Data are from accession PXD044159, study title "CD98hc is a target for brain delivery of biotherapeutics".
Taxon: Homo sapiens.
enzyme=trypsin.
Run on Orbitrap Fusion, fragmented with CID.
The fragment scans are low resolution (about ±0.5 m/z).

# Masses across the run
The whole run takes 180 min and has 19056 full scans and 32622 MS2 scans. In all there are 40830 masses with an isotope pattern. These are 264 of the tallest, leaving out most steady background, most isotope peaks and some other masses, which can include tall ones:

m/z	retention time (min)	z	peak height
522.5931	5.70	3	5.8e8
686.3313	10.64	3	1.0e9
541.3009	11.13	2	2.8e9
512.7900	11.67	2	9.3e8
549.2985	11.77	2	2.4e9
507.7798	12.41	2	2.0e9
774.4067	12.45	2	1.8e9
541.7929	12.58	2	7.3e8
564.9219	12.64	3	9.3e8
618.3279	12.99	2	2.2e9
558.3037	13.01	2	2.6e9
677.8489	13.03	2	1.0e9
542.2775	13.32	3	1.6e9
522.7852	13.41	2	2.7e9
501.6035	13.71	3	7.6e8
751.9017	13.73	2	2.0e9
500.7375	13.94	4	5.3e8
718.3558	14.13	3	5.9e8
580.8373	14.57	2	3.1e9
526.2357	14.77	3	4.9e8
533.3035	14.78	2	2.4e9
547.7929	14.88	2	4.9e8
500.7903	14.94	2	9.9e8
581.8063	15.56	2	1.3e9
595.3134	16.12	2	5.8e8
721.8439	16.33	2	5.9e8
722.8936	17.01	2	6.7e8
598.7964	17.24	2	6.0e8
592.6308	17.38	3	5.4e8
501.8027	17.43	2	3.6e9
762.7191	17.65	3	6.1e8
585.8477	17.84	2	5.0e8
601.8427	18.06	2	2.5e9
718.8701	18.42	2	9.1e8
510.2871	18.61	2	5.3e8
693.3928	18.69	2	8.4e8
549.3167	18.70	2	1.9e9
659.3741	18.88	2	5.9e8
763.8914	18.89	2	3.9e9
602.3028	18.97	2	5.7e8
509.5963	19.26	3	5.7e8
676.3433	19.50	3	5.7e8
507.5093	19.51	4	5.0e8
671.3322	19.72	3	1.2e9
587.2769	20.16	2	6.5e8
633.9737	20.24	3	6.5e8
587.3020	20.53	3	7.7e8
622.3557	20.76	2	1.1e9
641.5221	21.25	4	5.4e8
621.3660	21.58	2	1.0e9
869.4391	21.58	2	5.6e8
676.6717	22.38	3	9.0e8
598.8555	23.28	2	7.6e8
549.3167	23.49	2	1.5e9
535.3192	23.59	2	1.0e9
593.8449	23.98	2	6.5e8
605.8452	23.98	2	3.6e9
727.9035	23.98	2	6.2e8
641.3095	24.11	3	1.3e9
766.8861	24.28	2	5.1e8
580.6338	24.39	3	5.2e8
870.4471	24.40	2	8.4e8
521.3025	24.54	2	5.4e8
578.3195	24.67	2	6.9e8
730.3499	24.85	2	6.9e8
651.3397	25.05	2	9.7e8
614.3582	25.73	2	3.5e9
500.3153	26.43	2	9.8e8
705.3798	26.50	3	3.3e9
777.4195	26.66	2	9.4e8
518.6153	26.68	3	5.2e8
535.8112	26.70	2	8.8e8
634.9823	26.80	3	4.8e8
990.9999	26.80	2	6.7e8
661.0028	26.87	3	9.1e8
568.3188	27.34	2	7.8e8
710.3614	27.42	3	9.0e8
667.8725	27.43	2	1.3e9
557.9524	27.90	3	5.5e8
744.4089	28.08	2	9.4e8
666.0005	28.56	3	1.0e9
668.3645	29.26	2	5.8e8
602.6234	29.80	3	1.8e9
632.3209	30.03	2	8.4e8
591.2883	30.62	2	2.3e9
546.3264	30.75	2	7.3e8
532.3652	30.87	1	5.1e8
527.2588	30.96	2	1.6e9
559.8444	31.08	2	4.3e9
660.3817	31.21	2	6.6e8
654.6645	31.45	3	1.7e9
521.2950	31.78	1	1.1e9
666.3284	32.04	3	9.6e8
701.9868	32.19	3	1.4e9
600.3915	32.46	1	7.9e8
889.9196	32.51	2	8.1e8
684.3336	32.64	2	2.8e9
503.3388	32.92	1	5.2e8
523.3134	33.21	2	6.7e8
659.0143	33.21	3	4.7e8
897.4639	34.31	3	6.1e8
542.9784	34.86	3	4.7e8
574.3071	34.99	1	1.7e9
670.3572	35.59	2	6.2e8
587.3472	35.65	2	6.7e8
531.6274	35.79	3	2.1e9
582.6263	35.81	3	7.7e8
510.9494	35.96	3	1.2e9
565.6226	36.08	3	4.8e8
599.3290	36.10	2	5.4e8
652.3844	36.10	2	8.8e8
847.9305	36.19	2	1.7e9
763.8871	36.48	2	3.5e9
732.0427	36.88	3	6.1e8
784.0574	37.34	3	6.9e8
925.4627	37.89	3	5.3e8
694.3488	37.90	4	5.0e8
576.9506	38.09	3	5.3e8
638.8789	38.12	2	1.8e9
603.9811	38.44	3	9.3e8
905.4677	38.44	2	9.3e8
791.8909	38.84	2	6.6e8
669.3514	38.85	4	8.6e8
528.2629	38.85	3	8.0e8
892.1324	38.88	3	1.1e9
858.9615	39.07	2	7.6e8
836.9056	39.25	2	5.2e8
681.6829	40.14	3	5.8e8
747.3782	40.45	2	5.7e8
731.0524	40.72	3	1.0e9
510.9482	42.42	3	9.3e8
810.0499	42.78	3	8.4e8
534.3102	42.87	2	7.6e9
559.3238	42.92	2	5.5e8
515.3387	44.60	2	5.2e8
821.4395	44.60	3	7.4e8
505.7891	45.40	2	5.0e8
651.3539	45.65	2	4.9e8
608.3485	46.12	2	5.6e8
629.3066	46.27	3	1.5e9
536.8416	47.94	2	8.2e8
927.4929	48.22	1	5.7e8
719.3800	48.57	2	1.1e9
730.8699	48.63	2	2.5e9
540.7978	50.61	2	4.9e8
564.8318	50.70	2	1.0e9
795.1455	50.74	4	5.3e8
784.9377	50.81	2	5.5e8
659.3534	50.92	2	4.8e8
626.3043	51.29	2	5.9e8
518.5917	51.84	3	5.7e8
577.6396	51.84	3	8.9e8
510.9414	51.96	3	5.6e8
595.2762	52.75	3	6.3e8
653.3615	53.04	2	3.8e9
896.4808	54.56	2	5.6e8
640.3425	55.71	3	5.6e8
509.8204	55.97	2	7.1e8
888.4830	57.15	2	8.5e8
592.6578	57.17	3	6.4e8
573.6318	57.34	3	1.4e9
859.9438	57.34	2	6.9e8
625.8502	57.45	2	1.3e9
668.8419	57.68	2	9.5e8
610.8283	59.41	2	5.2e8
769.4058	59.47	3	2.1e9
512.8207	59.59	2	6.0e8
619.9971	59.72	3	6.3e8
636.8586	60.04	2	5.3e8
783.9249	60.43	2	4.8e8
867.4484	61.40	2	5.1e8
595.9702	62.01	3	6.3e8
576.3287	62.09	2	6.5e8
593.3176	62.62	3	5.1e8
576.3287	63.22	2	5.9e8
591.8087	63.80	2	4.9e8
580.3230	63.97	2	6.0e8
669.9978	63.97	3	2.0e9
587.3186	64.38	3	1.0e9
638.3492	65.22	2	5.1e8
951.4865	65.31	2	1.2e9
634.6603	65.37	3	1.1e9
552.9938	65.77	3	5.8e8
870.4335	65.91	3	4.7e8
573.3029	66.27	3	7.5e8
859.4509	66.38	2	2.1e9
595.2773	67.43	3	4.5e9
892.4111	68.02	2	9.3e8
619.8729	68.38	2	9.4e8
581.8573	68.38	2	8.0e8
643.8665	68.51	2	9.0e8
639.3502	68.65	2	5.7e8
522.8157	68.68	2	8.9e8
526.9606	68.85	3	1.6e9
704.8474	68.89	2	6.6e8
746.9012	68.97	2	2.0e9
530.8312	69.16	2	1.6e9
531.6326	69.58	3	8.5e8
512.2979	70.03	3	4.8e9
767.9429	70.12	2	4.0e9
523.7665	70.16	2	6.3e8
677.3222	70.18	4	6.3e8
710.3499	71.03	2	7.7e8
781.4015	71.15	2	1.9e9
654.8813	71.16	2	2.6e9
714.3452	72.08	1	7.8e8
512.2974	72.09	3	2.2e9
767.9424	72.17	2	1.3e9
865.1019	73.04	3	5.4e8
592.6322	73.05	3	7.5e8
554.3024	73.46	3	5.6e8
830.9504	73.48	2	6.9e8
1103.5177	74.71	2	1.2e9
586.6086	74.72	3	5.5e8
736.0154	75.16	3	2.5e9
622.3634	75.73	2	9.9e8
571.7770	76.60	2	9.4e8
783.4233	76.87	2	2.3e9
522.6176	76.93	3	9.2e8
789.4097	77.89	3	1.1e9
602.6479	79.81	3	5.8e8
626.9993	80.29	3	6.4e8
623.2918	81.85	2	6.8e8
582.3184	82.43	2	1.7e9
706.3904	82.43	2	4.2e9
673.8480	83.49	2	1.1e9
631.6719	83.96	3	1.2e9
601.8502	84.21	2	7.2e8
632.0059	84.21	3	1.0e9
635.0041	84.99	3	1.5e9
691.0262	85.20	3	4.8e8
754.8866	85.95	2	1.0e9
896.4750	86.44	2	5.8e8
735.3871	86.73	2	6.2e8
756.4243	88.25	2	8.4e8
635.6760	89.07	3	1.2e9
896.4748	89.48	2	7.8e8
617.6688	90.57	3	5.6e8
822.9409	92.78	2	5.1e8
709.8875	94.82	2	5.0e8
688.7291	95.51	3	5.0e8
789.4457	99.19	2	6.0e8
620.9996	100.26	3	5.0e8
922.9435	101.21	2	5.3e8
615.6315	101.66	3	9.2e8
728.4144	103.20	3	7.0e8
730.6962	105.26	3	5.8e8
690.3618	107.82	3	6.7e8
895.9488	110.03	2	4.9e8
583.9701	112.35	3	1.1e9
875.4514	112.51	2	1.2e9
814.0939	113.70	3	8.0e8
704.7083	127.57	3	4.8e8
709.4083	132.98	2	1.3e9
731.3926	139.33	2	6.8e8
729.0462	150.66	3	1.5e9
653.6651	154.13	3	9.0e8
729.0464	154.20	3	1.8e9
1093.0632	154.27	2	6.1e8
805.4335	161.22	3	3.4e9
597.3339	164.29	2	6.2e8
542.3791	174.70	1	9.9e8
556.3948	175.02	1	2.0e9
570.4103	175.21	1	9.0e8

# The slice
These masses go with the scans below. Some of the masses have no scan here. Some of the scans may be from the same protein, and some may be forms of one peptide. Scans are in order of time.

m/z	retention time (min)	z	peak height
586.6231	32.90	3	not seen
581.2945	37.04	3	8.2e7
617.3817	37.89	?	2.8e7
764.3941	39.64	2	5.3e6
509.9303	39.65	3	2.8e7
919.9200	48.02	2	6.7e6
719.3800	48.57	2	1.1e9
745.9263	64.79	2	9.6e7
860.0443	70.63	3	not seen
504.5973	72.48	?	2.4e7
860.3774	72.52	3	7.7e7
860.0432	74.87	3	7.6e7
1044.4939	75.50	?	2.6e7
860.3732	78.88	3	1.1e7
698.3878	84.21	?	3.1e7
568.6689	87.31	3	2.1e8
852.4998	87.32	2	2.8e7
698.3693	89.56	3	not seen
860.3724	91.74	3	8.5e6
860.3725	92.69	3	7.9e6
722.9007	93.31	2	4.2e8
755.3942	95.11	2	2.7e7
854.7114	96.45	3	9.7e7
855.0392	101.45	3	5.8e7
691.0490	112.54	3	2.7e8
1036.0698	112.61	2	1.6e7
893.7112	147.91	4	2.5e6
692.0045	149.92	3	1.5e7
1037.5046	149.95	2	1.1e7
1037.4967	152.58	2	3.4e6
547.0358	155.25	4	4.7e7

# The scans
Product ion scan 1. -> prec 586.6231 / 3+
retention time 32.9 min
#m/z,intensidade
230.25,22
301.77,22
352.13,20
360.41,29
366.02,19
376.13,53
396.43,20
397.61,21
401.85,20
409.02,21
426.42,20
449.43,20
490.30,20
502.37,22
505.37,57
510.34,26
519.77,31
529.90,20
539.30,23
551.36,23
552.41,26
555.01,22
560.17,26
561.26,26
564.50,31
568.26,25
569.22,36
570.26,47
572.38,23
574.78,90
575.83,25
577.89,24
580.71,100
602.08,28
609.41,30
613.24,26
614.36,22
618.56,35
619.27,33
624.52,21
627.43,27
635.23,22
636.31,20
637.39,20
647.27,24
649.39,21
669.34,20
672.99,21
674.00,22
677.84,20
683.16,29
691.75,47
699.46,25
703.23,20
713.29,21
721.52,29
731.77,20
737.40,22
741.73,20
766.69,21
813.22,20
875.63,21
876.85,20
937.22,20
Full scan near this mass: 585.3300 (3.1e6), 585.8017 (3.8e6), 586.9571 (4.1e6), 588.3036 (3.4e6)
Explained peaks: prec-H2O³⁺ 580.71, y2 505.37, y1 376.13, b12²⁺ 691.75, b10²⁺ 570.26, y3 619.27, b9²⁺ 519.77, b11²⁺ 627.43, b5 572.38, b4 409.02, y10²⁺ 731.77
Best match: GHTLYTSDYTNEK(tmt)
Confidence: 99%
From: Rho GTPase-activating protein 12 (ARHGAP12, Q8IWW6)

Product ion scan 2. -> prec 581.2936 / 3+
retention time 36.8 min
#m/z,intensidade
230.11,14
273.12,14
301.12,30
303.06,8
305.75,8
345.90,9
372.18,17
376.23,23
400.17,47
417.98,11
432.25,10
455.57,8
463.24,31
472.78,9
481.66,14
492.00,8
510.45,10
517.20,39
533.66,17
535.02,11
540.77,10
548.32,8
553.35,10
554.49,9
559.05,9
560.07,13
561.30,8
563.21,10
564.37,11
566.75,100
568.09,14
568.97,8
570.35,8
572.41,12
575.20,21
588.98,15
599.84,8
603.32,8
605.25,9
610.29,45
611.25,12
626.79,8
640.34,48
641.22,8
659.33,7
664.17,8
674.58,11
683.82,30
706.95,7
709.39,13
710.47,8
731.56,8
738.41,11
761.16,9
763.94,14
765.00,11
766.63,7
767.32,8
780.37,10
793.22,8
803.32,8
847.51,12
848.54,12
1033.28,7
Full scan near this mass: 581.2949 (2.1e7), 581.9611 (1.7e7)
Explained peaks: b11²⁺ 566.75, b12²⁺ 640.34, y3 610.29, b10²⁺ 517.20, y2 463.24, b13²⁺ 683.82, y1 376.23, b9²⁺ 481.66, y4 709.39, y3 isotope 611.25, y12²⁺ 738.41, b8²⁺ 432.25, y5 780.37, b9-H2O²⁺ 472.78, y3²⁺ 305.75, y13²⁺ 803.32, b10 1033.28
Best match: HETHGGEDVAVFSK(tmt)
Confidence: 99%
From: Alkaline phosphatase, tissue-nonspecific isozyme (ALPL, P05186)

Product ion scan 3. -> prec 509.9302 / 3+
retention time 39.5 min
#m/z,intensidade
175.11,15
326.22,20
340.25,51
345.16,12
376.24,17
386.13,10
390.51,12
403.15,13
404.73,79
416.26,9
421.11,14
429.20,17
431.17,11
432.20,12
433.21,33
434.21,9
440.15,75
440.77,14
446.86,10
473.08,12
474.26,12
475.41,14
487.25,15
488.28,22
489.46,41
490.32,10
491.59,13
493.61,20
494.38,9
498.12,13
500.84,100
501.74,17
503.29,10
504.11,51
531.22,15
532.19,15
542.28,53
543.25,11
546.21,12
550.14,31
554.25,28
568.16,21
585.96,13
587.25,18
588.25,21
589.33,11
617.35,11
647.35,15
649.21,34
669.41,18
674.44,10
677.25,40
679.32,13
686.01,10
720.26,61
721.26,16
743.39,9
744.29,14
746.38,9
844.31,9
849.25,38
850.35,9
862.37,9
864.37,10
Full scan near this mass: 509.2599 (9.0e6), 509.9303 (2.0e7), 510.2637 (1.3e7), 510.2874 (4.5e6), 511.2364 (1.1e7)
Explained peaks: b5²⁺ 404.73, b6²⁺ 440.15, y6 720.26, b3 542.28, b4²⁺ 340.25, prec-H2O³⁺ 504.11, b10²⁺ 677.25, y7 849.25, y5 649.21, y4 550.14, b8²⁺ 554.25, y8²⁺ 493.61, b2 429.20, y6 isotope 721.26, y1 175.11, y4-H2O 532.19, y3 421.11, y10²⁺ 585.96, y3-H2O 403.15, b4 679.32, b3 isotope 543.25, y7 isotope 850.35
Best match: (tmt)-QALHEAVEMDR
Confidence: 99%
From: Alkaline phosphatase, tissue-nonspecific isozyme (ALPL, P05186)

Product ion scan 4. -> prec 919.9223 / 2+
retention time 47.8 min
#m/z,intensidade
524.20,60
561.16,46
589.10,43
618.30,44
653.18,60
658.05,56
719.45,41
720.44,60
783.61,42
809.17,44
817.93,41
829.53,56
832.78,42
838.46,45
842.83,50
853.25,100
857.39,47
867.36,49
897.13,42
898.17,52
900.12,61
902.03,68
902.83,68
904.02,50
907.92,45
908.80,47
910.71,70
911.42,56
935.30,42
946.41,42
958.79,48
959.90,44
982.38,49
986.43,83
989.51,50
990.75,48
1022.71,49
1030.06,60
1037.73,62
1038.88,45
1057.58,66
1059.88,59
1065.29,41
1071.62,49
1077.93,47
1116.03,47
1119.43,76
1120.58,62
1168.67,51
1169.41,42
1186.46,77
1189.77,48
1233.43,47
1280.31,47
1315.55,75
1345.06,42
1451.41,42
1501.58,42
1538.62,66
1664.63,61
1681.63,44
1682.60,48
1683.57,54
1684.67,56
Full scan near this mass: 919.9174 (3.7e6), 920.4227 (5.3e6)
Explained peaks: y6 853.25, b7 986.43, b9 1186.46, y8 1119.43, b10 1315.55, prec-H2O²⁺ 910.71, y12 1538.62, y8 isotope 1120.58, b12 1664.63, y4 653.18, b5 720.44, y3 524.20, y7 982.38, b6 857.39, b11 1501.58, y11 1451.41
Best match: (tmt)-ASSNMHEAEEWYR
Confidence: 99%
From: Glial fibrillary acidic protein (GFAP, P14136)

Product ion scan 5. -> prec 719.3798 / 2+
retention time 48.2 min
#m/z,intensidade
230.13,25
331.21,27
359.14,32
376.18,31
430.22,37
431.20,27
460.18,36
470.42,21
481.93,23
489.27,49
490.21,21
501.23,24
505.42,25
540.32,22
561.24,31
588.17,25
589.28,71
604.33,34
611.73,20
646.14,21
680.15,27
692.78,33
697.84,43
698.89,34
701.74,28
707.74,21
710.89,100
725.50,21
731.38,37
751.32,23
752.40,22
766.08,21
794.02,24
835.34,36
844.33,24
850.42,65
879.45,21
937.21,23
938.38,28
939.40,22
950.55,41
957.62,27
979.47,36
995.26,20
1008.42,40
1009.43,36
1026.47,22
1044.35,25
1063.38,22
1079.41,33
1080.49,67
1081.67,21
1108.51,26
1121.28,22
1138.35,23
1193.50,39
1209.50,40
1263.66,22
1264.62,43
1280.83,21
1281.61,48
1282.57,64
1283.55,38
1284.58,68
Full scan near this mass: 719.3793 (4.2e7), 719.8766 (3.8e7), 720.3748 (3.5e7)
Explained peaks: y7 850.42, y9 1008.42, y4 or b2 430.22, y10 1079.41, y3 or b1 359.14, a1 331.21, b4 588.17, b3 501.23, b5 751.32, b10 1263.66, y10²⁺ 540.32, b6 879.45
Best match: (tmt)-EAASYQEALAR
Confidence: 99%
From: Glial fibrillary acidic protein (GFAP, P14136)

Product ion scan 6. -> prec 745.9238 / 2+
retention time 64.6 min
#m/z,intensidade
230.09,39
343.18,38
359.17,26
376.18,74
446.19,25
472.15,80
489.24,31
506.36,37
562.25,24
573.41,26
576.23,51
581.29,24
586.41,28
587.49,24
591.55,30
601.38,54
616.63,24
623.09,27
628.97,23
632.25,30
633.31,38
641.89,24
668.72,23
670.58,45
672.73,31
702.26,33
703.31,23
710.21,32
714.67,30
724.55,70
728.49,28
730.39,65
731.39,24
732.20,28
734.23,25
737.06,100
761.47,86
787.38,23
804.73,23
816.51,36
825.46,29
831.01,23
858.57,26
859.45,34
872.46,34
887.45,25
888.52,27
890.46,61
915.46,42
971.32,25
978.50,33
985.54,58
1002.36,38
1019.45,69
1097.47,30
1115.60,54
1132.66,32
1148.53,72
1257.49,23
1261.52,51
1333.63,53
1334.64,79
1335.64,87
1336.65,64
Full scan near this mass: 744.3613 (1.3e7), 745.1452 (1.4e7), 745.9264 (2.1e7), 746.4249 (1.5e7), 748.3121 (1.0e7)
Explained peaks: prec-H2O²⁺ 737.06, y5 761.47, b2 472.15, y1 376.18, y8 1148.53, y7 1019.45, b4 730.39, y6 890.46, b3 601.38, b8 1115.60, y3 576.23, b6 915.46, b7 1002.36, b1 343.18, y2 489.24, b8-H2O 1097.47, y1-NH3 359.17, a3 573.41, y6²⁺ 446.19, a6 887.45, b4 isotope 731.39, b5 787.38
Best match: (tmt)-LEEEGQSLK(tmt)
Confidence: 99%
From: Glial fibrillary acidic protein (GFAP, P14136)

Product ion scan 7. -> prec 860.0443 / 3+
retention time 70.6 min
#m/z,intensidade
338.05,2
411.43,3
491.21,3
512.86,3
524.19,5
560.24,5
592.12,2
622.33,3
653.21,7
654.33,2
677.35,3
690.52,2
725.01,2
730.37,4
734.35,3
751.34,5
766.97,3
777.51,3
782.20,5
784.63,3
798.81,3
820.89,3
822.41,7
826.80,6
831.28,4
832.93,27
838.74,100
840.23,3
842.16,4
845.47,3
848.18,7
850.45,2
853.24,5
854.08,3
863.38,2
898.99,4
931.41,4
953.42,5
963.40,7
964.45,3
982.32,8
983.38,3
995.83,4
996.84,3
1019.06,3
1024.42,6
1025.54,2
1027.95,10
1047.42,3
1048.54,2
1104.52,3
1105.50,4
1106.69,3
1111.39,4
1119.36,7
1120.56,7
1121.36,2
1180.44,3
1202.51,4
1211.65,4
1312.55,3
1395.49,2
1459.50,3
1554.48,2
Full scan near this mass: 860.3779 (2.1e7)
Relative to scan 4, this peptide measures about 739.28 Da heavier. The peaks in common include that scan's y3, y4, y6, y7 and y8. Moved by the same mass: that scan's b5 to 1459.50 (b11 here).
Explained peaks: b16²⁺ 1027.95, y7 982.32, b5 822.41, b15²⁺ 963.40, y4 653.21, y8 1119.36, b7 1024.42, y6 853.24, b6 953.42, y3 524.19, y5 782.20, b4 751.34, b18²⁺ 1202.51, b11²⁺ 730.37, b8 1111.39, b14²⁺ 898.99, b12²⁺ 798.81, b10 1312.55, y7 isotope 983.38, b9-H2O 1180.44, b11 1459.50, y6 isotope 854.08, b3 622.33, y4 isotope 654.33, y12 1554.48, b13²⁺ 863.38, y2 338.05, b7 isotope 1025.54
Best match: (tmt)-TQYEAMASSNM(ox)HEAEEWYR
Confidence: 99%
From: Glial fibrillary acidic protein (GFAP, P14136)

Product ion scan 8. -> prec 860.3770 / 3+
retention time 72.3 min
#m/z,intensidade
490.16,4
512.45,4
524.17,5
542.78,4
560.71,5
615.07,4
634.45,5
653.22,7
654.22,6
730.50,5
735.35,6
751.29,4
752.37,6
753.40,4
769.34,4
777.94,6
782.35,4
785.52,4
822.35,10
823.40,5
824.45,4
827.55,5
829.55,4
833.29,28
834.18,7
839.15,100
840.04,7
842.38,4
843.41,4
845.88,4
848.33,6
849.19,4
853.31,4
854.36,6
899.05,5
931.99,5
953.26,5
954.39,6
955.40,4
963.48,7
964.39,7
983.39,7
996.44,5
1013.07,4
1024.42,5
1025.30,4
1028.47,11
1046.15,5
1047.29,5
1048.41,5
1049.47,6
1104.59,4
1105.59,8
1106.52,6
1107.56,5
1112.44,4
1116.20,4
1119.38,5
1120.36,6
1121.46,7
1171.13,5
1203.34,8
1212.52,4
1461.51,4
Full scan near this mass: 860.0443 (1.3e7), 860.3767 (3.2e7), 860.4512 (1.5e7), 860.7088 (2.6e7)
Explained peaks: b5 822.35, y4 653.22, b15²⁺ 963.48, y12²⁺ 777.94, y8 1119.38, y3 524.17, b5 isotope 823.40, b6 953.26, b7 1024.42, y6 853.31, b4 751.29, y5 782.35
Best match: (tmt)-TQYEAMASSNM(ox)HEAEEWYR with an M+1 precursor
Confidence: 75%
Runners-up: (tmt)-TQ(deam)YEAMASSNM(ox)HEAEEWYR (10%)
From: Glial fibrillary acidic protein (GFAP, P14136)

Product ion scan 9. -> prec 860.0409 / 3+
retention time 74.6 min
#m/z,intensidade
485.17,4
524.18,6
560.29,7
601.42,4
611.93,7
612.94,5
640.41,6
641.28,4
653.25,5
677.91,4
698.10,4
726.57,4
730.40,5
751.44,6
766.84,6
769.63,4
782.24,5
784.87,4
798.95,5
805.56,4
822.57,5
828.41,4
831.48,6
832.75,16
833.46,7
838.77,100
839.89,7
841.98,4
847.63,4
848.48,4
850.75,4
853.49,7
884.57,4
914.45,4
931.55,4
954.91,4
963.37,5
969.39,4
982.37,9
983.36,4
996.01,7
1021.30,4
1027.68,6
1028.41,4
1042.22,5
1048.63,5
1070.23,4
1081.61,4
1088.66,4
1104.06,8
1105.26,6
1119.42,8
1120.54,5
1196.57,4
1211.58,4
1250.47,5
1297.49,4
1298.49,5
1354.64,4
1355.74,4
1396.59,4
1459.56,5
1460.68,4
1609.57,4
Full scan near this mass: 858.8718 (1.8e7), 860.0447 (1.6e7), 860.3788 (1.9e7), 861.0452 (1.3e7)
Same precursor as scan 7, but 4 min later. A modification may sit on another residue here, which would move the fragments between the two sites. The peaks in common include that scan's b11²⁺, b12²⁺, b15²⁺, y3, y4, y5, y7 and y8.
Explained peaks: y7 982.37, y8 1119.42, y3 524.18, b4 751.44, y4 653.25, b15²⁺ 963.37, b11 1459.56, y8 isotope 1120.54, y5 782.24, b11²⁺ 730.40, b12²⁺ 798.95, y9 1250.47, b6 969.39, y15²⁺ 914.45, y13 1609.57, b11 isotope 1460.68, y7 isotope 983.36
Best match: (tmt)-TQYEAM(ox)ASSNMHEAEEWYR
Confidence: 99%
From: Glial fibrillary acidic protein (GFAP, P14136)

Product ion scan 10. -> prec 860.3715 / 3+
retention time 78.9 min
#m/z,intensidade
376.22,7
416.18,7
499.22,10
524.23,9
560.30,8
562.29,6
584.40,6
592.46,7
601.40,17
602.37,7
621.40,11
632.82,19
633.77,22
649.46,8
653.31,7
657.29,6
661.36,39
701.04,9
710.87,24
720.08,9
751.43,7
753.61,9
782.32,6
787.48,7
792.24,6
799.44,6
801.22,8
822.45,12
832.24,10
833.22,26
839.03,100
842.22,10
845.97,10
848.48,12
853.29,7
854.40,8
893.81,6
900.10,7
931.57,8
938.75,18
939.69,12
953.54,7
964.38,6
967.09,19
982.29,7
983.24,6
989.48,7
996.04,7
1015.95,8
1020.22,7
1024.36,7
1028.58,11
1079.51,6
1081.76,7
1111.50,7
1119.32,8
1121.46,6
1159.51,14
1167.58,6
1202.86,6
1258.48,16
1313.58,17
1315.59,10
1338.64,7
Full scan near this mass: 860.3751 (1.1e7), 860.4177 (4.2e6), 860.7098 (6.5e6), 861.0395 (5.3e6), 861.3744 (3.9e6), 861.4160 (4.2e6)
Against scan 7, this peptide measures about 0.98 Da heavier. Recurring here: scan 7's b7, b8, y3, y4, y5, y6, y7 and y8.
Explained peaks: y9²⁺ 633.77, b10 1313.58, b5 822.45, b16²⁺ 1028.58, y3 524.23, y8 1119.32, prec-H2O³⁺ 854.40, y8²⁺ 560.30, b7 1024.36, y7 982.29, b8 1111.50, y4 653.31, b4 751.43, y6 853.29, b6 953.54, y5 782.32, b10²⁺ 657.29, b12²⁺ 799.44, b17²⁺ 1121.46
Best match: (tmt)-TQYEAMASSN(deam)M(ox)HEAEEWYR
Confidence: 98%
From: Glial fibrillary acidic protein (GFAP, P14136)

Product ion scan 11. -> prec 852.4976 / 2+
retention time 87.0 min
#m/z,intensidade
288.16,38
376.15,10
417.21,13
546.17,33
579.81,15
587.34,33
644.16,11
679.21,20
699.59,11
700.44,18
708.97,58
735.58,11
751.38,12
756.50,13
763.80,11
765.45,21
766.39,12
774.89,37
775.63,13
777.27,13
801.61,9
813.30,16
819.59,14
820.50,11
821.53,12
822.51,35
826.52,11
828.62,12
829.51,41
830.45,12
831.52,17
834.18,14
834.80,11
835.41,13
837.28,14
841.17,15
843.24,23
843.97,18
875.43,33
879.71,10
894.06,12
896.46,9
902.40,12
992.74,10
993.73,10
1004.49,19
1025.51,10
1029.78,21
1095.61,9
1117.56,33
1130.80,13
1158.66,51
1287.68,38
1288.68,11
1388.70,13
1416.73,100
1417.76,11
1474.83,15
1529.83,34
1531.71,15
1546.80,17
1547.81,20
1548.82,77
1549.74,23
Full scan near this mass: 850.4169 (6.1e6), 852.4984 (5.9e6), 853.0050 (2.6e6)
Explained peaks: b8 1416.73, b8²⁺ 708.97, b6 1158.66, b3 829.51, b7 1287.68, y2 288.16, b9 1529.83, b1 587.34, y4 546.17, y7 875.43, y9 1117.56, b9²⁺ 765.45, y8 1004.49, b2 700.44, b6²⁺ 579.81, y3 417.21, b3 isotope 830.45, b7 isotope 1288.68, b8 isotope 1417.76, a3 801.61
Best match: (tmt)-K(tmt)IESLEEEIR
Confidence: 99%
From: Glial fibrillary acidic protein (GFAP, P14136)

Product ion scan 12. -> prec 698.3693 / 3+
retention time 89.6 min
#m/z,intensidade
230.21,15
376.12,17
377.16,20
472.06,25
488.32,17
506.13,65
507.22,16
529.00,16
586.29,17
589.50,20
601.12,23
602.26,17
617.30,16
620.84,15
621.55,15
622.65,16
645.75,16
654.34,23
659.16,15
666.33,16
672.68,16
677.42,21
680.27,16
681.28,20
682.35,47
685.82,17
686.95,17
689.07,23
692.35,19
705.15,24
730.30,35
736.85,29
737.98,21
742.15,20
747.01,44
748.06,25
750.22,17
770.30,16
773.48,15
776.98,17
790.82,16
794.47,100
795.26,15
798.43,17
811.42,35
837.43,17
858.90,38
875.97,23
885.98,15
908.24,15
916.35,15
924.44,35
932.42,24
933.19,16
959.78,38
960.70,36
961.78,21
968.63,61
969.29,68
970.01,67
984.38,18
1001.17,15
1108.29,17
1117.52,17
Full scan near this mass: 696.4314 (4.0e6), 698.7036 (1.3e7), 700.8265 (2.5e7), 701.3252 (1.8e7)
Relative to scan 6, this peptide measures about 602.25 Da heavier. The peaks in common include that scan's b2, b3 and b4. Shifted by that mass, divided by the ion's charge: scan 6's y6²⁺ to 747.01 (y11²⁺ here).
Explained peaks: b10²⁺ 794.47, y4 506.13, y10²⁺ 682.35, y11²⁺ 747.01, b13²⁺ 959.78, b11²⁺ 858.90, b4 730.30, y12²⁺ 811.42, b12²⁺ 924.44, b9²⁺ 736.85, b2 472.06, b3 601.12, y13²⁺ 875.97, y3 377.16, prec-H2O³⁺ 692.35, y4 isotope 507.22
Best match: (tmt)-LEEEGQSLK(tmt)DEMAR
Confidence: 99%
From: Glial fibrillary acidic protein (GFAP, P14136)

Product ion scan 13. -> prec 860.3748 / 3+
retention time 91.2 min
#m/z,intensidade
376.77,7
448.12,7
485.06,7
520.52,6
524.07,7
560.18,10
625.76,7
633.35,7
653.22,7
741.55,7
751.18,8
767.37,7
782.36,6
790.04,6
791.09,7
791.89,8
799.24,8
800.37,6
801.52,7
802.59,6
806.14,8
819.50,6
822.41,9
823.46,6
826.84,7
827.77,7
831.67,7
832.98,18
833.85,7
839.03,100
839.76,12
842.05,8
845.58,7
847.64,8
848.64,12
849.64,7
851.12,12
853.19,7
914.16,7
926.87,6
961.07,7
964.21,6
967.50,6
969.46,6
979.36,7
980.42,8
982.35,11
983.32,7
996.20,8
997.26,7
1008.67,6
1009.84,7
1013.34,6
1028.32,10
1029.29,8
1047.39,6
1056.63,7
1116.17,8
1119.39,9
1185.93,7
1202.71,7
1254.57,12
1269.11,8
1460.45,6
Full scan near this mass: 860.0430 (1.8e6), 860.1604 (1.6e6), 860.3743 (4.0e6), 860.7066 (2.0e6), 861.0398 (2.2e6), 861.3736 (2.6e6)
Same precursor as scan 10, but 12 min later. A modification may sit on another residue here, which would move the fragments between the two sites. Recurring here: that scan's b16²⁺, y3, y4, y5, y6, y7, y8 and y8²⁺.
Explained peaks: y7 982.35, b16²⁺ 1028.32, y8²⁺ 560.18, y8 1119.39, b5 822.41, b12²⁺ 799.24, y13²⁺ 806.14, y18-H2O²⁺ 1116.17, b4 751.18, y3 524.07, y7 isotope 983.32, y9²⁺ 625.76, y6 853.19, y4 653.22, y16²⁺ 979.36, b6 969.46, y5 782.36, b11 1460.45, b5 isotope 823.46
Best match: (tmt)-TQYEAM(ox)ASSN(deam)MHEAEEWYR
Confidence: 80%
Runners-up: (tmt)-TQYEAM(ox)ASSNMHEAEEWYR with an M+1 precursor (15%)
Deamidation and a 13C precursor both add about 1 Da.
From: Glial fibrillary acidic protein (GFAP, P14136)

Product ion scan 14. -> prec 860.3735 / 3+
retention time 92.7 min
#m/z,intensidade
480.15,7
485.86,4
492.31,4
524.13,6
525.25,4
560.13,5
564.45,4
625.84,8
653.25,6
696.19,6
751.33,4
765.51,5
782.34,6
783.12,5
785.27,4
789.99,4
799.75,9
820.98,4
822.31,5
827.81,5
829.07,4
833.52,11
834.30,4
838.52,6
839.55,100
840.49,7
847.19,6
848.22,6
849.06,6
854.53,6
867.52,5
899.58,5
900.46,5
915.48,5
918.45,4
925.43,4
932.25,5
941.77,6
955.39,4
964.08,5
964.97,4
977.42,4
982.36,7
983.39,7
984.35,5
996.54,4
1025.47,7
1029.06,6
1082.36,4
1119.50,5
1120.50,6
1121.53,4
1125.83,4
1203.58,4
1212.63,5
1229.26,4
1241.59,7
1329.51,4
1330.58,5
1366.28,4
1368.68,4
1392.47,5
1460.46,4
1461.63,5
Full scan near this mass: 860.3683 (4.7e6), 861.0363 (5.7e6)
The same precursor as scan 10, but 14 min later. A modification may sit on another residue here, which would move the fragments between the two sites. Recurring here: scan 10's b4, b5, b12²⁺, y3, y4, y5, y7 and y8.
Explained peaks: b12²⁺ 799.75, y9²⁺ 625.84, y7 982.36, y5 782.34, y3 524.13, y4 653.25, y8 1119.50, b5 822.31, b10 1329.51, b4 751.33, b11 1460.46
Best match: (tmt)-TQYEAM(ox)ASSN(deam)MHEAEEWYR
Confidence: 90%
From: Glial fibrillary acidic protein (GFAP, P14136)

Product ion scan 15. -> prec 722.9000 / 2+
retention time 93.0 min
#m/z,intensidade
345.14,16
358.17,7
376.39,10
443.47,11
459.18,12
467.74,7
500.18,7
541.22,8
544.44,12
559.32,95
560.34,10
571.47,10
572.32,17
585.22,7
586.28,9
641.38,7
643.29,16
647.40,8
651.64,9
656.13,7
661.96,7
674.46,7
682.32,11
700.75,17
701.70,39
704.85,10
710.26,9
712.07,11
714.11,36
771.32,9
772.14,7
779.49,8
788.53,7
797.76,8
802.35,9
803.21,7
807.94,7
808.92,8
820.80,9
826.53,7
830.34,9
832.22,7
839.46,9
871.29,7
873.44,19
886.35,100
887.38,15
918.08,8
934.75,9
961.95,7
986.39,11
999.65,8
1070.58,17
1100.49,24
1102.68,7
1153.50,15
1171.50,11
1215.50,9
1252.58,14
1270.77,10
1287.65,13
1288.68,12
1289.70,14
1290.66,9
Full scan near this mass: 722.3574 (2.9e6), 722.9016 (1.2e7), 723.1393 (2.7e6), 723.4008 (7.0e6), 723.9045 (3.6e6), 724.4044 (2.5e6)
Explained peaks: b6 886.35, y5 559.32, prec-H2O²⁺ 714.11, y10 1100.49, y8 873.44, b3 572.32, b8 1070.58, b1 345.14, b4 643.29, b9-H2O 1153.50, b6 isotope 887.38, b10-H2O 1252.58, b2 459.18, b9 1171.50, y9 986.39, y5 isotope 560.34, b10 1270.77, b5 771.32, y7 802.35, b7 999.65, y6 674.46, y3-NH3 358.17
Best match: (tmt)-DNLAQDLATVR
Confidence: 99%
From: Glial fibrillary acidic protein (GFAP, P14136)

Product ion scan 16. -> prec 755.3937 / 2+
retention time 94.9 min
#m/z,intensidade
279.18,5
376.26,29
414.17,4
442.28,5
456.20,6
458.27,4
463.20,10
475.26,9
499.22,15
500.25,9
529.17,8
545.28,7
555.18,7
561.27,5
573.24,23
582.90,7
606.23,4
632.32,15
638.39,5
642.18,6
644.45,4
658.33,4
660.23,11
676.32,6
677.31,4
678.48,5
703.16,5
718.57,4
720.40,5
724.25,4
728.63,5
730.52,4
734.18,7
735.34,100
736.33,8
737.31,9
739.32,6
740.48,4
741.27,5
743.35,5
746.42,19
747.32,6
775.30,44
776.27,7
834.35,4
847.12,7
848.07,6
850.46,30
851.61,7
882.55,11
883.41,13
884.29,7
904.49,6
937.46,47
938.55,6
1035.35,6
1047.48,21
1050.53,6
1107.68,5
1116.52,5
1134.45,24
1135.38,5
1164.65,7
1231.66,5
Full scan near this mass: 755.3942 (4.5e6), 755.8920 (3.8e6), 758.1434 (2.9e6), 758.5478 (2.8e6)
Explained peaks: y4 735.34, y6 937.46, b8 775.30, y5 850.46, y1 376.26, b11 1134.45, b6 573.24, prec-H2O²⁺ 746.42, y10²⁺ 632.32, b7 660.23, y2 475.26, y4 isotope 736.33, y9²⁺ 582.90, y5 isotope 851.61, b8 isotope 776.27, y9 1164.65, b6-H2O 555.18, y7 1050.53, y6 isotope 938.55, b7-H2O 642.18, b10 1035.35, b11-H2O 1116.52, y3 638.39, y8 1107.68, b11 isotope 1135.38, y2-NH3 458.27
Best match: MDVGGLSDPYVK(tmt)
Confidence: 99%
From: Synaptotagmin-1 (SYT1, P21579) (or a close relative)

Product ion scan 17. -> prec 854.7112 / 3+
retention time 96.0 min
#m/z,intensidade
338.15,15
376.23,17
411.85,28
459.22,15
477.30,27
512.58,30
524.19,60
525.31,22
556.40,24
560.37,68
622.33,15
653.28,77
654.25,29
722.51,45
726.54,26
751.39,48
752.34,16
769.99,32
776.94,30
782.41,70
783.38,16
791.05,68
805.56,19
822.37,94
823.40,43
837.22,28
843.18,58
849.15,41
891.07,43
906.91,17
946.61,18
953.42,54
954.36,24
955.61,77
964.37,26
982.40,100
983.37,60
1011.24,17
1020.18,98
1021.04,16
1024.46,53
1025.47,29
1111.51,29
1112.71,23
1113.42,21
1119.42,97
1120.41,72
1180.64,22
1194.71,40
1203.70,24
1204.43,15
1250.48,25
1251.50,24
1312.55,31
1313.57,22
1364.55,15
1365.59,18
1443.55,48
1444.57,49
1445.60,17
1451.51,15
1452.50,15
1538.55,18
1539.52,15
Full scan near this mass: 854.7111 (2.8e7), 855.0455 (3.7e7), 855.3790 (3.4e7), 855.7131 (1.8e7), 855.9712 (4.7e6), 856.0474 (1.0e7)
Compared with scan 9, this peptide measures about 15.99 Da lighter. Shared peaks include that scan's b4, y3, y4, y5, y7, y8 and y9. Shifted by that mass, divided by the ion's charge: that scan's b6 to 953.42, b11 to 1443.55, b11²⁺ to 722.51, b12²⁺ to 791.05, b15²⁺ to 955.61.
Explained peaks: y7 982.40, b16²⁺ 1020.18, y8 1119.42, b5 822.37, y4 653.28, b15²⁺ 955.61, y8 isotope 1120.41, y5 782.41, b12²⁺ 791.05, y8²⁺ 560.37, y3 524.19, y7 isotope 983.37, b6 953.42, b7 1024.46, b11 isotope 1444.57, b4 751.39, b11 1443.55, b11²⁺ 722.51, b14²⁺ 891.07, b5 isotope 823.40, b18²⁺ 1194.71, y12²⁺ 769.99, b10 1312.55, b8 1111.51, y4 isotope 654.25, b7 isotope 1025.47, b6²⁺ 477.30, y11²⁺ 726.54, y7-H2O 964.37, y9 1250.48, y9 isotope 1251.50, b8²⁺ 556.40, b6 isotope 954.36, b8 isotope 1112.71, b10 isotope 1313.57, y3 isotope 525.31, b17²⁺ 1113.42, y13²⁺ 805.56, b15-H2O²⁺ 946.61, y12 1538.55, b4²⁺ 376.23, y5 isotope 783.38, b4 isotope 752.34, y12 isotope 1539.52, y11 isotope 1452.50, y2 338.15, b2 459.22, y11 1451.51, b3 622.33, y10 1364.55
Best match: (tmt)-TQYEAMASSNMHEAEEWYR
Confidence: 99%
From: Glial fibrillary acidic protein (GFAP, P14136)

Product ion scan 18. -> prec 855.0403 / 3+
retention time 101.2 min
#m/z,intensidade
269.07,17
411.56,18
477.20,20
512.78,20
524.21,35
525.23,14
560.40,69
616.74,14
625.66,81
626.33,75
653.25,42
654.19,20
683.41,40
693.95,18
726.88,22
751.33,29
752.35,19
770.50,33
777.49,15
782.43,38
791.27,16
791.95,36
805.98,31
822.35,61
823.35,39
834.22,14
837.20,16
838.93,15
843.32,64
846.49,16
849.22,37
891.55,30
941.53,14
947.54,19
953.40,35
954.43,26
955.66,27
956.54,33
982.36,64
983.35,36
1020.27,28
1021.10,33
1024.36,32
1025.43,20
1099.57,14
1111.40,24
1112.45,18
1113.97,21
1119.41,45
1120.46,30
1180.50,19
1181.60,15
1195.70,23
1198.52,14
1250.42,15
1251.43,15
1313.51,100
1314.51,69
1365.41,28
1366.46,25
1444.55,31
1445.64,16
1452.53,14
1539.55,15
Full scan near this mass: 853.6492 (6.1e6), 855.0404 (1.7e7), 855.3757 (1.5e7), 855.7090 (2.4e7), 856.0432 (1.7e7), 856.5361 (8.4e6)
Against scan 17, the neutral mass is about 0.99 Da heavier. Shared peaks include scan 17's y3, y4, y7, y8, y8²⁺, y9, y11²⁺ and y13²⁺.
Explained peaks: b10 1313.51, y9²⁺ 625.66, y8²⁺ 560.40, b10 isotope 1314.51, y7 982.36, b5 822.35, y8 1119.41, y4 653.25, y10²⁺ 683.41, b5 isotope 823.35, y5 or b12-H2O²⁺ 782.43, prec-H2O³⁺ 849.22, y7 isotope 983.35, y3 524.21, b6 953.40, y12²⁺ 770.50, b7 1024.36, y13²⁺ 805.98, b11 1444.55, y8 isotope 1120.46, b14²⁺ 891.55, b4 751.33, y10 1365.41, b16²⁺ 1020.27, b15²⁺ 955.66, b6 isotope 954.43, y10 isotope 1366.46, b8 1111.40, y11²⁺ 726.88, b17²⁺ 1113.97, y4 isotope 654.19, b7²⁺ 512.78, b7 isotope 1025.43, b6²⁺ 477.20, b9-H2O 1180.50, b8 isotope 1112.45, b12²⁺ 791.27, b11 isotope 1445.64, y12 1539.55, y9 1250.42, b9-H2O isotope 1181.60, b9 1198.52, y11 1452.53, y3 isotope 525.23, y9-H2O²⁺ 616.74
Best match: (tmt)-TQYEAMASSN(deam)MHEAEEWYR
Confidence: 99%
From: Glial fibrillary acidic protein (GFAP, P14136)

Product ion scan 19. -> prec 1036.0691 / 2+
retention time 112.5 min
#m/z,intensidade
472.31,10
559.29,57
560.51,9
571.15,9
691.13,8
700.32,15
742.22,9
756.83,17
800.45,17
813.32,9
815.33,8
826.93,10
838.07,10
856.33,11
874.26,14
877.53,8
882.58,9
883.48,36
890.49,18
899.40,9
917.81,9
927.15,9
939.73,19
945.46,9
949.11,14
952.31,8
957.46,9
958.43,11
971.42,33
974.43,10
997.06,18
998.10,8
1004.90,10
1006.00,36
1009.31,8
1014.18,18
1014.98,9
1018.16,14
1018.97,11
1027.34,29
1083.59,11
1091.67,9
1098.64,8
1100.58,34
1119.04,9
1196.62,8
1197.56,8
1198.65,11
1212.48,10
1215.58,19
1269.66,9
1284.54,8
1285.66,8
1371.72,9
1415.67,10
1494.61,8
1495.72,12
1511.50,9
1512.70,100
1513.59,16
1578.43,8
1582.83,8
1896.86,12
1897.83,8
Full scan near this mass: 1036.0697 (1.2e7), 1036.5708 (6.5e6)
Relative to scan 15, the neutral mass is about 626.34 Da heavier. The peaks in common include scan 15's y5 and y10. Moved by the same mass: that scan's b1 to 971.42 (b6 here), b3 to 1198.65 (b8 here), b4 to 1269.66 (b9 here), b6 to 1512.70 (b11 here), b10 to 1896.86 (b15 here).
Explained peaks: b11 1512.70, y5 559.29, y10 1100.58, b6 971.42, y11 1215.58, y14²⁺ 800.45, b11²⁺ 756.83, b11 isotope 1513.59, b4 700.32, b15²⁺ 949.11, b15 1896.86, b11-NH3 1495.72, b8 1198.65, y8-NH3 or b5 856.33, b2 472.31, b9 1269.66, y12 1371.72, b12²⁺ 813.32, b3 571.15, b14²⁺ 899.40, b11-H2O 1494.61, b15 isotope 1897.83
Best match: (tmt)-LEVERDNLAQDLATVR
Confidence: 99%
From: Glial fibrillary acidic protein (GFAP, P14136)

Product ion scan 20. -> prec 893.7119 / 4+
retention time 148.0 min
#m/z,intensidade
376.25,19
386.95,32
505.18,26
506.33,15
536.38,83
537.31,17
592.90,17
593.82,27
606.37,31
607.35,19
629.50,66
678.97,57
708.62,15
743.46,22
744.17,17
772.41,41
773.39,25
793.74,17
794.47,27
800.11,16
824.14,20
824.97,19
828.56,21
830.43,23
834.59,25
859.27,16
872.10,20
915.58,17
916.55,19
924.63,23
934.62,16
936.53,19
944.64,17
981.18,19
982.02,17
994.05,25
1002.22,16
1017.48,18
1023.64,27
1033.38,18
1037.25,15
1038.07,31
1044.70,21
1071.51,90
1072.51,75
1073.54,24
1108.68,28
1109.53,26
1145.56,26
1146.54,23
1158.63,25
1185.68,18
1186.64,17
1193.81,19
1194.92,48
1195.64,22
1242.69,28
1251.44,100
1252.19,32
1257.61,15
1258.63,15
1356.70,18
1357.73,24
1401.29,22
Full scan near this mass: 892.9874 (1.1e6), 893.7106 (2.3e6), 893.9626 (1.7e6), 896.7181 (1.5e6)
Explained peaks: b21²⁺ 1251.44, y8 1071.51, y8²⁺ 536.38, y8 isotope 1072.51, b10²⁺ 629.50, b11²⁺ 678.97, b20²⁺ 1194.92, y5 772.41, y5²⁺ 386.95, y18²⁺ 1108.68, y2 505.18, y5 isotope 773.39, b6 830.43, y1 376.25, y20²⁺ 1193.81, b11 1356.70, b16²⁺ or b7 944.64, y9²⁺ 592.90, y6 859.27, b10 or y21²⁺ 1257.61
Best match: (tmt)-VLSSTINNQAVETDEGIEEEIPDSPGIEK(tmt)
Confidence: 90%
From: Rho GTPase-activating protein 12 (ARHGAP12, Q8IWW6)

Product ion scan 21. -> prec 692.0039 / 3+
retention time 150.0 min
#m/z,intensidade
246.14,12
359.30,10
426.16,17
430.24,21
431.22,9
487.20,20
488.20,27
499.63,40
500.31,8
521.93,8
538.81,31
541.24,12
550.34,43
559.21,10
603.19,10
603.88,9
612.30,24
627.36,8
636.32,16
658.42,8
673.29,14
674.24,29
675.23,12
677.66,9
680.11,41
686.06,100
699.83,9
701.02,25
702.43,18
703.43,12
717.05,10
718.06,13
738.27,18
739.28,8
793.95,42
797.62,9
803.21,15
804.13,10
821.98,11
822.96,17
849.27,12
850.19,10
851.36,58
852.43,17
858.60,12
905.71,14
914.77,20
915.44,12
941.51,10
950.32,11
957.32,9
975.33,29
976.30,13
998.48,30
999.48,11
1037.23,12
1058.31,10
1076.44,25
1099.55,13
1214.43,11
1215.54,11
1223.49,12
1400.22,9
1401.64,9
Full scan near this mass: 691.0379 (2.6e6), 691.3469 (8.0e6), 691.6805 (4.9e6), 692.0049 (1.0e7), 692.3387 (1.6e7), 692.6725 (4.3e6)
Explained peaks: prec-H2O³⁺ 686.06, b5 851.36, b7²⁺ 550.34, b6²⁺ 499.63, y10²⁺ 538.81, b6 998.48, y6 674.24, y9 975.33, y9²⁺ 488.20, b10²⁺ 701.02, y10 1076.44, y11²⁺ 612.30, y4 430.24, b14²⁺ 914.77, b4 738.27, b5 isotope 852.43, b12²⁺ 822.96, b9²⁺ 636.32, y7 803.21, y9 isotope 976.30, b7 1099.55, y15²⁺ or b13²⁺ 858.60, y2 246.14, y6 isotope 675.23, b13-H2O²⁺ or y15-H2O²⁺ 849.27, y11 1223.49, y5-H2O 541.24, b6 isotope 999.48, b15²⁺ 950.32, b8 1214.43, b15-H2O²⁺ 941.51, y11-H2O²⁺ 603.19, y5 559.21, y7 isotope 804.13, y9-H2O 957.32, b4 isotope 739.28, b9-H2O²⁺ 627.36
Best match: (tmt)-EMTFIFTDGEDEALAR
Confidence: 99%
From: Beta-1,3-N-acetylglucosaminyltransferase lunatic fringe (LFNG, Q8NES3)

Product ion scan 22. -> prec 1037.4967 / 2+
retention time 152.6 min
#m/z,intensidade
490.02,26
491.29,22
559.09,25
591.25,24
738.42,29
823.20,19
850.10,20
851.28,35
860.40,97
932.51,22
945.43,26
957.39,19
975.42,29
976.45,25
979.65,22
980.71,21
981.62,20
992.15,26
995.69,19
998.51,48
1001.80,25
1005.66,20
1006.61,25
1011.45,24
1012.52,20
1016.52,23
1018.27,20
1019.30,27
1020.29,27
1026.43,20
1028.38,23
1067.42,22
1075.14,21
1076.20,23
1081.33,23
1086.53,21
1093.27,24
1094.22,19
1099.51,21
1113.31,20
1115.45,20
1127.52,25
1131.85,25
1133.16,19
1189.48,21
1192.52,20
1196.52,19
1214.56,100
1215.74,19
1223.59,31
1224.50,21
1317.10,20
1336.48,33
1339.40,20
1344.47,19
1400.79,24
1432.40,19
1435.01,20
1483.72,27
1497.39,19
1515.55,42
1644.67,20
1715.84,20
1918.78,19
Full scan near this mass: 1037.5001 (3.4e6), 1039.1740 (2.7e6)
The same neutral mass as scan 21, at another charge, but 3 min later. Shared peaks include that scan's b4, b5, b6, b7, b8, y5, y9 and y11.
Explained peaks: b8 1214.56, y8 860.40, b6 998.51, b11 1515.55, b5 851.28, y12 1336.48, y11 1223.59, y9 975.42, b4 738.42, y13 1483.72, b2 490.02, y5 559.09, b10 1400.79, b3 591.25, prec-H2O²⁺ 1028.38, y11 isotope 1224.50, b7 1099.51, b12 1644.67, y15 or b13 1715.84, b8 isotope 1215.74, b8-H2O 1196.52, y9-H2O 957.39
Best match: (tmt)-EMTFIFTDGEDEALAR
Confidence: 90%
From: Beta-1,3-N-acetylglucosaminyltransferase lunatic fringe (LFNG, Q8NES3)

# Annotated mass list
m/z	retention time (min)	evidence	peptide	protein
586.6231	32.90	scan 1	GHTLYTSDYTNEK(tmt)	ARHGAP12
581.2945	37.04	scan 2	HETHGGEDVAVFSK(tmt)	ALPL
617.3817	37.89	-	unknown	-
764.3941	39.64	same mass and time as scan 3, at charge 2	(tmt)-QALHEAVEMDR	ALPL
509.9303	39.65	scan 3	(tmt)-QALHEAVEMDR	ALPL
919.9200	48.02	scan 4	(tmt)-ASSNMHEAEEWYR	GFAP
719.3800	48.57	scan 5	(tmt)-EAASYQEALAR	GFAP
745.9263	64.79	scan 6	(tmt)-LEEEGQSLK(tmt)	GFAP
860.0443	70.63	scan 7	(tmt)-TQYEAMASSNM(ox)HEAEEWYR	GFAP
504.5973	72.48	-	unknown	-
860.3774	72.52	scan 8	(tmt)-TQYEAMASSNM(ox)HEAEEWYR with an M+1 precursor (modification uncertain)	GFAP
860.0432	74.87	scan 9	(tmt)-TQYEAM(ox)ASSNMHEAEEWYR	GFAP
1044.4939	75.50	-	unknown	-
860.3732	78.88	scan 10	(tmt)-TQYEAMASSN(deam)M(ox)HEAEEWYR	GFAP
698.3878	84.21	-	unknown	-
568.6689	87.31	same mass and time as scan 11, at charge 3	(tmt)-K(tmt)IESLEEEIR	GFAP
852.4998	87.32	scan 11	(tmt)-K(tmt)IESLEEEIR	GFAP
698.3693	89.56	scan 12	(tmt)-LEEEGQSLK(tmt)DEMAR	GFAP
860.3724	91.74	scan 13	(tmt)-TQYEAM(ox)ASSN(deam)MHEAEEWYR (uncertain)	GFAP
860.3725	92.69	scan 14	(tmt)-TQYEAM(ox)ASSN(deam)MHEAEEWYR	GFAP
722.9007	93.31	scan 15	(tmt)-DNLAQDLATVR	GFAP
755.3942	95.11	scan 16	MDVGGLSDPYVK(tmt)	SYT1 (or a close relative)
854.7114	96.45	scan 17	(tmt)-TQYEAMASSNMHEAEEWYR	GFAP
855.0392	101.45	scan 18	(tmt)-TQYEAMASSN(deam)MHEAEEWYR	GFAP
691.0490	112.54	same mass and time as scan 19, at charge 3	(tmt)-LEVERDNLAQDLATVR	GFAP
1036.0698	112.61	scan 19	(tmt)-LEVERDNLAQDLATVR	GFAP
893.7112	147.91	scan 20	(tmt)-VLSSTINNQAVETDEGIEEEIPDSPGIEK(tmt)	ARHGAP12
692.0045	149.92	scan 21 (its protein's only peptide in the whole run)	(tmt)-EMTFIFTDGEDEALAR	LFNG (rests on one peptide)
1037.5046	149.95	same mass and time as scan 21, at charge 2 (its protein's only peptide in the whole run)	(tmt)-EMTFIFTDGEDEALAR	LFNG (rests on one peptide)
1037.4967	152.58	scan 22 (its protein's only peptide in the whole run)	(tmt)-EMTFIFTDGEDEALAR	LFNG (rests on one peptide)
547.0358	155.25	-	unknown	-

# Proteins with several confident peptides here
- Scans 1 and 20: 2 peptides of Rho GTPase-activating protein 12 (ARHGAP12, Q8IWW6). These scans cover residues 351-363 and 569-597 of its 846 residues.
- Scans 2 and 3: 2 peptides of Alkaline phosphatase, tissue-nonspecific isozyme (ALPL, P05186). These scans cover residues 347-357 and 451-464 of its 524 residues.
- Scans 4, 5, 6, 7, 8, 9, 10, 11, 12, 13, 14, 15, 17, 18 and 19: 8 peptides of Glial fibrillary acidic protein (GFAP, P14136). These scans cover residues 137-152, 189-198, 240-258 and 320-344 of its 432 residues.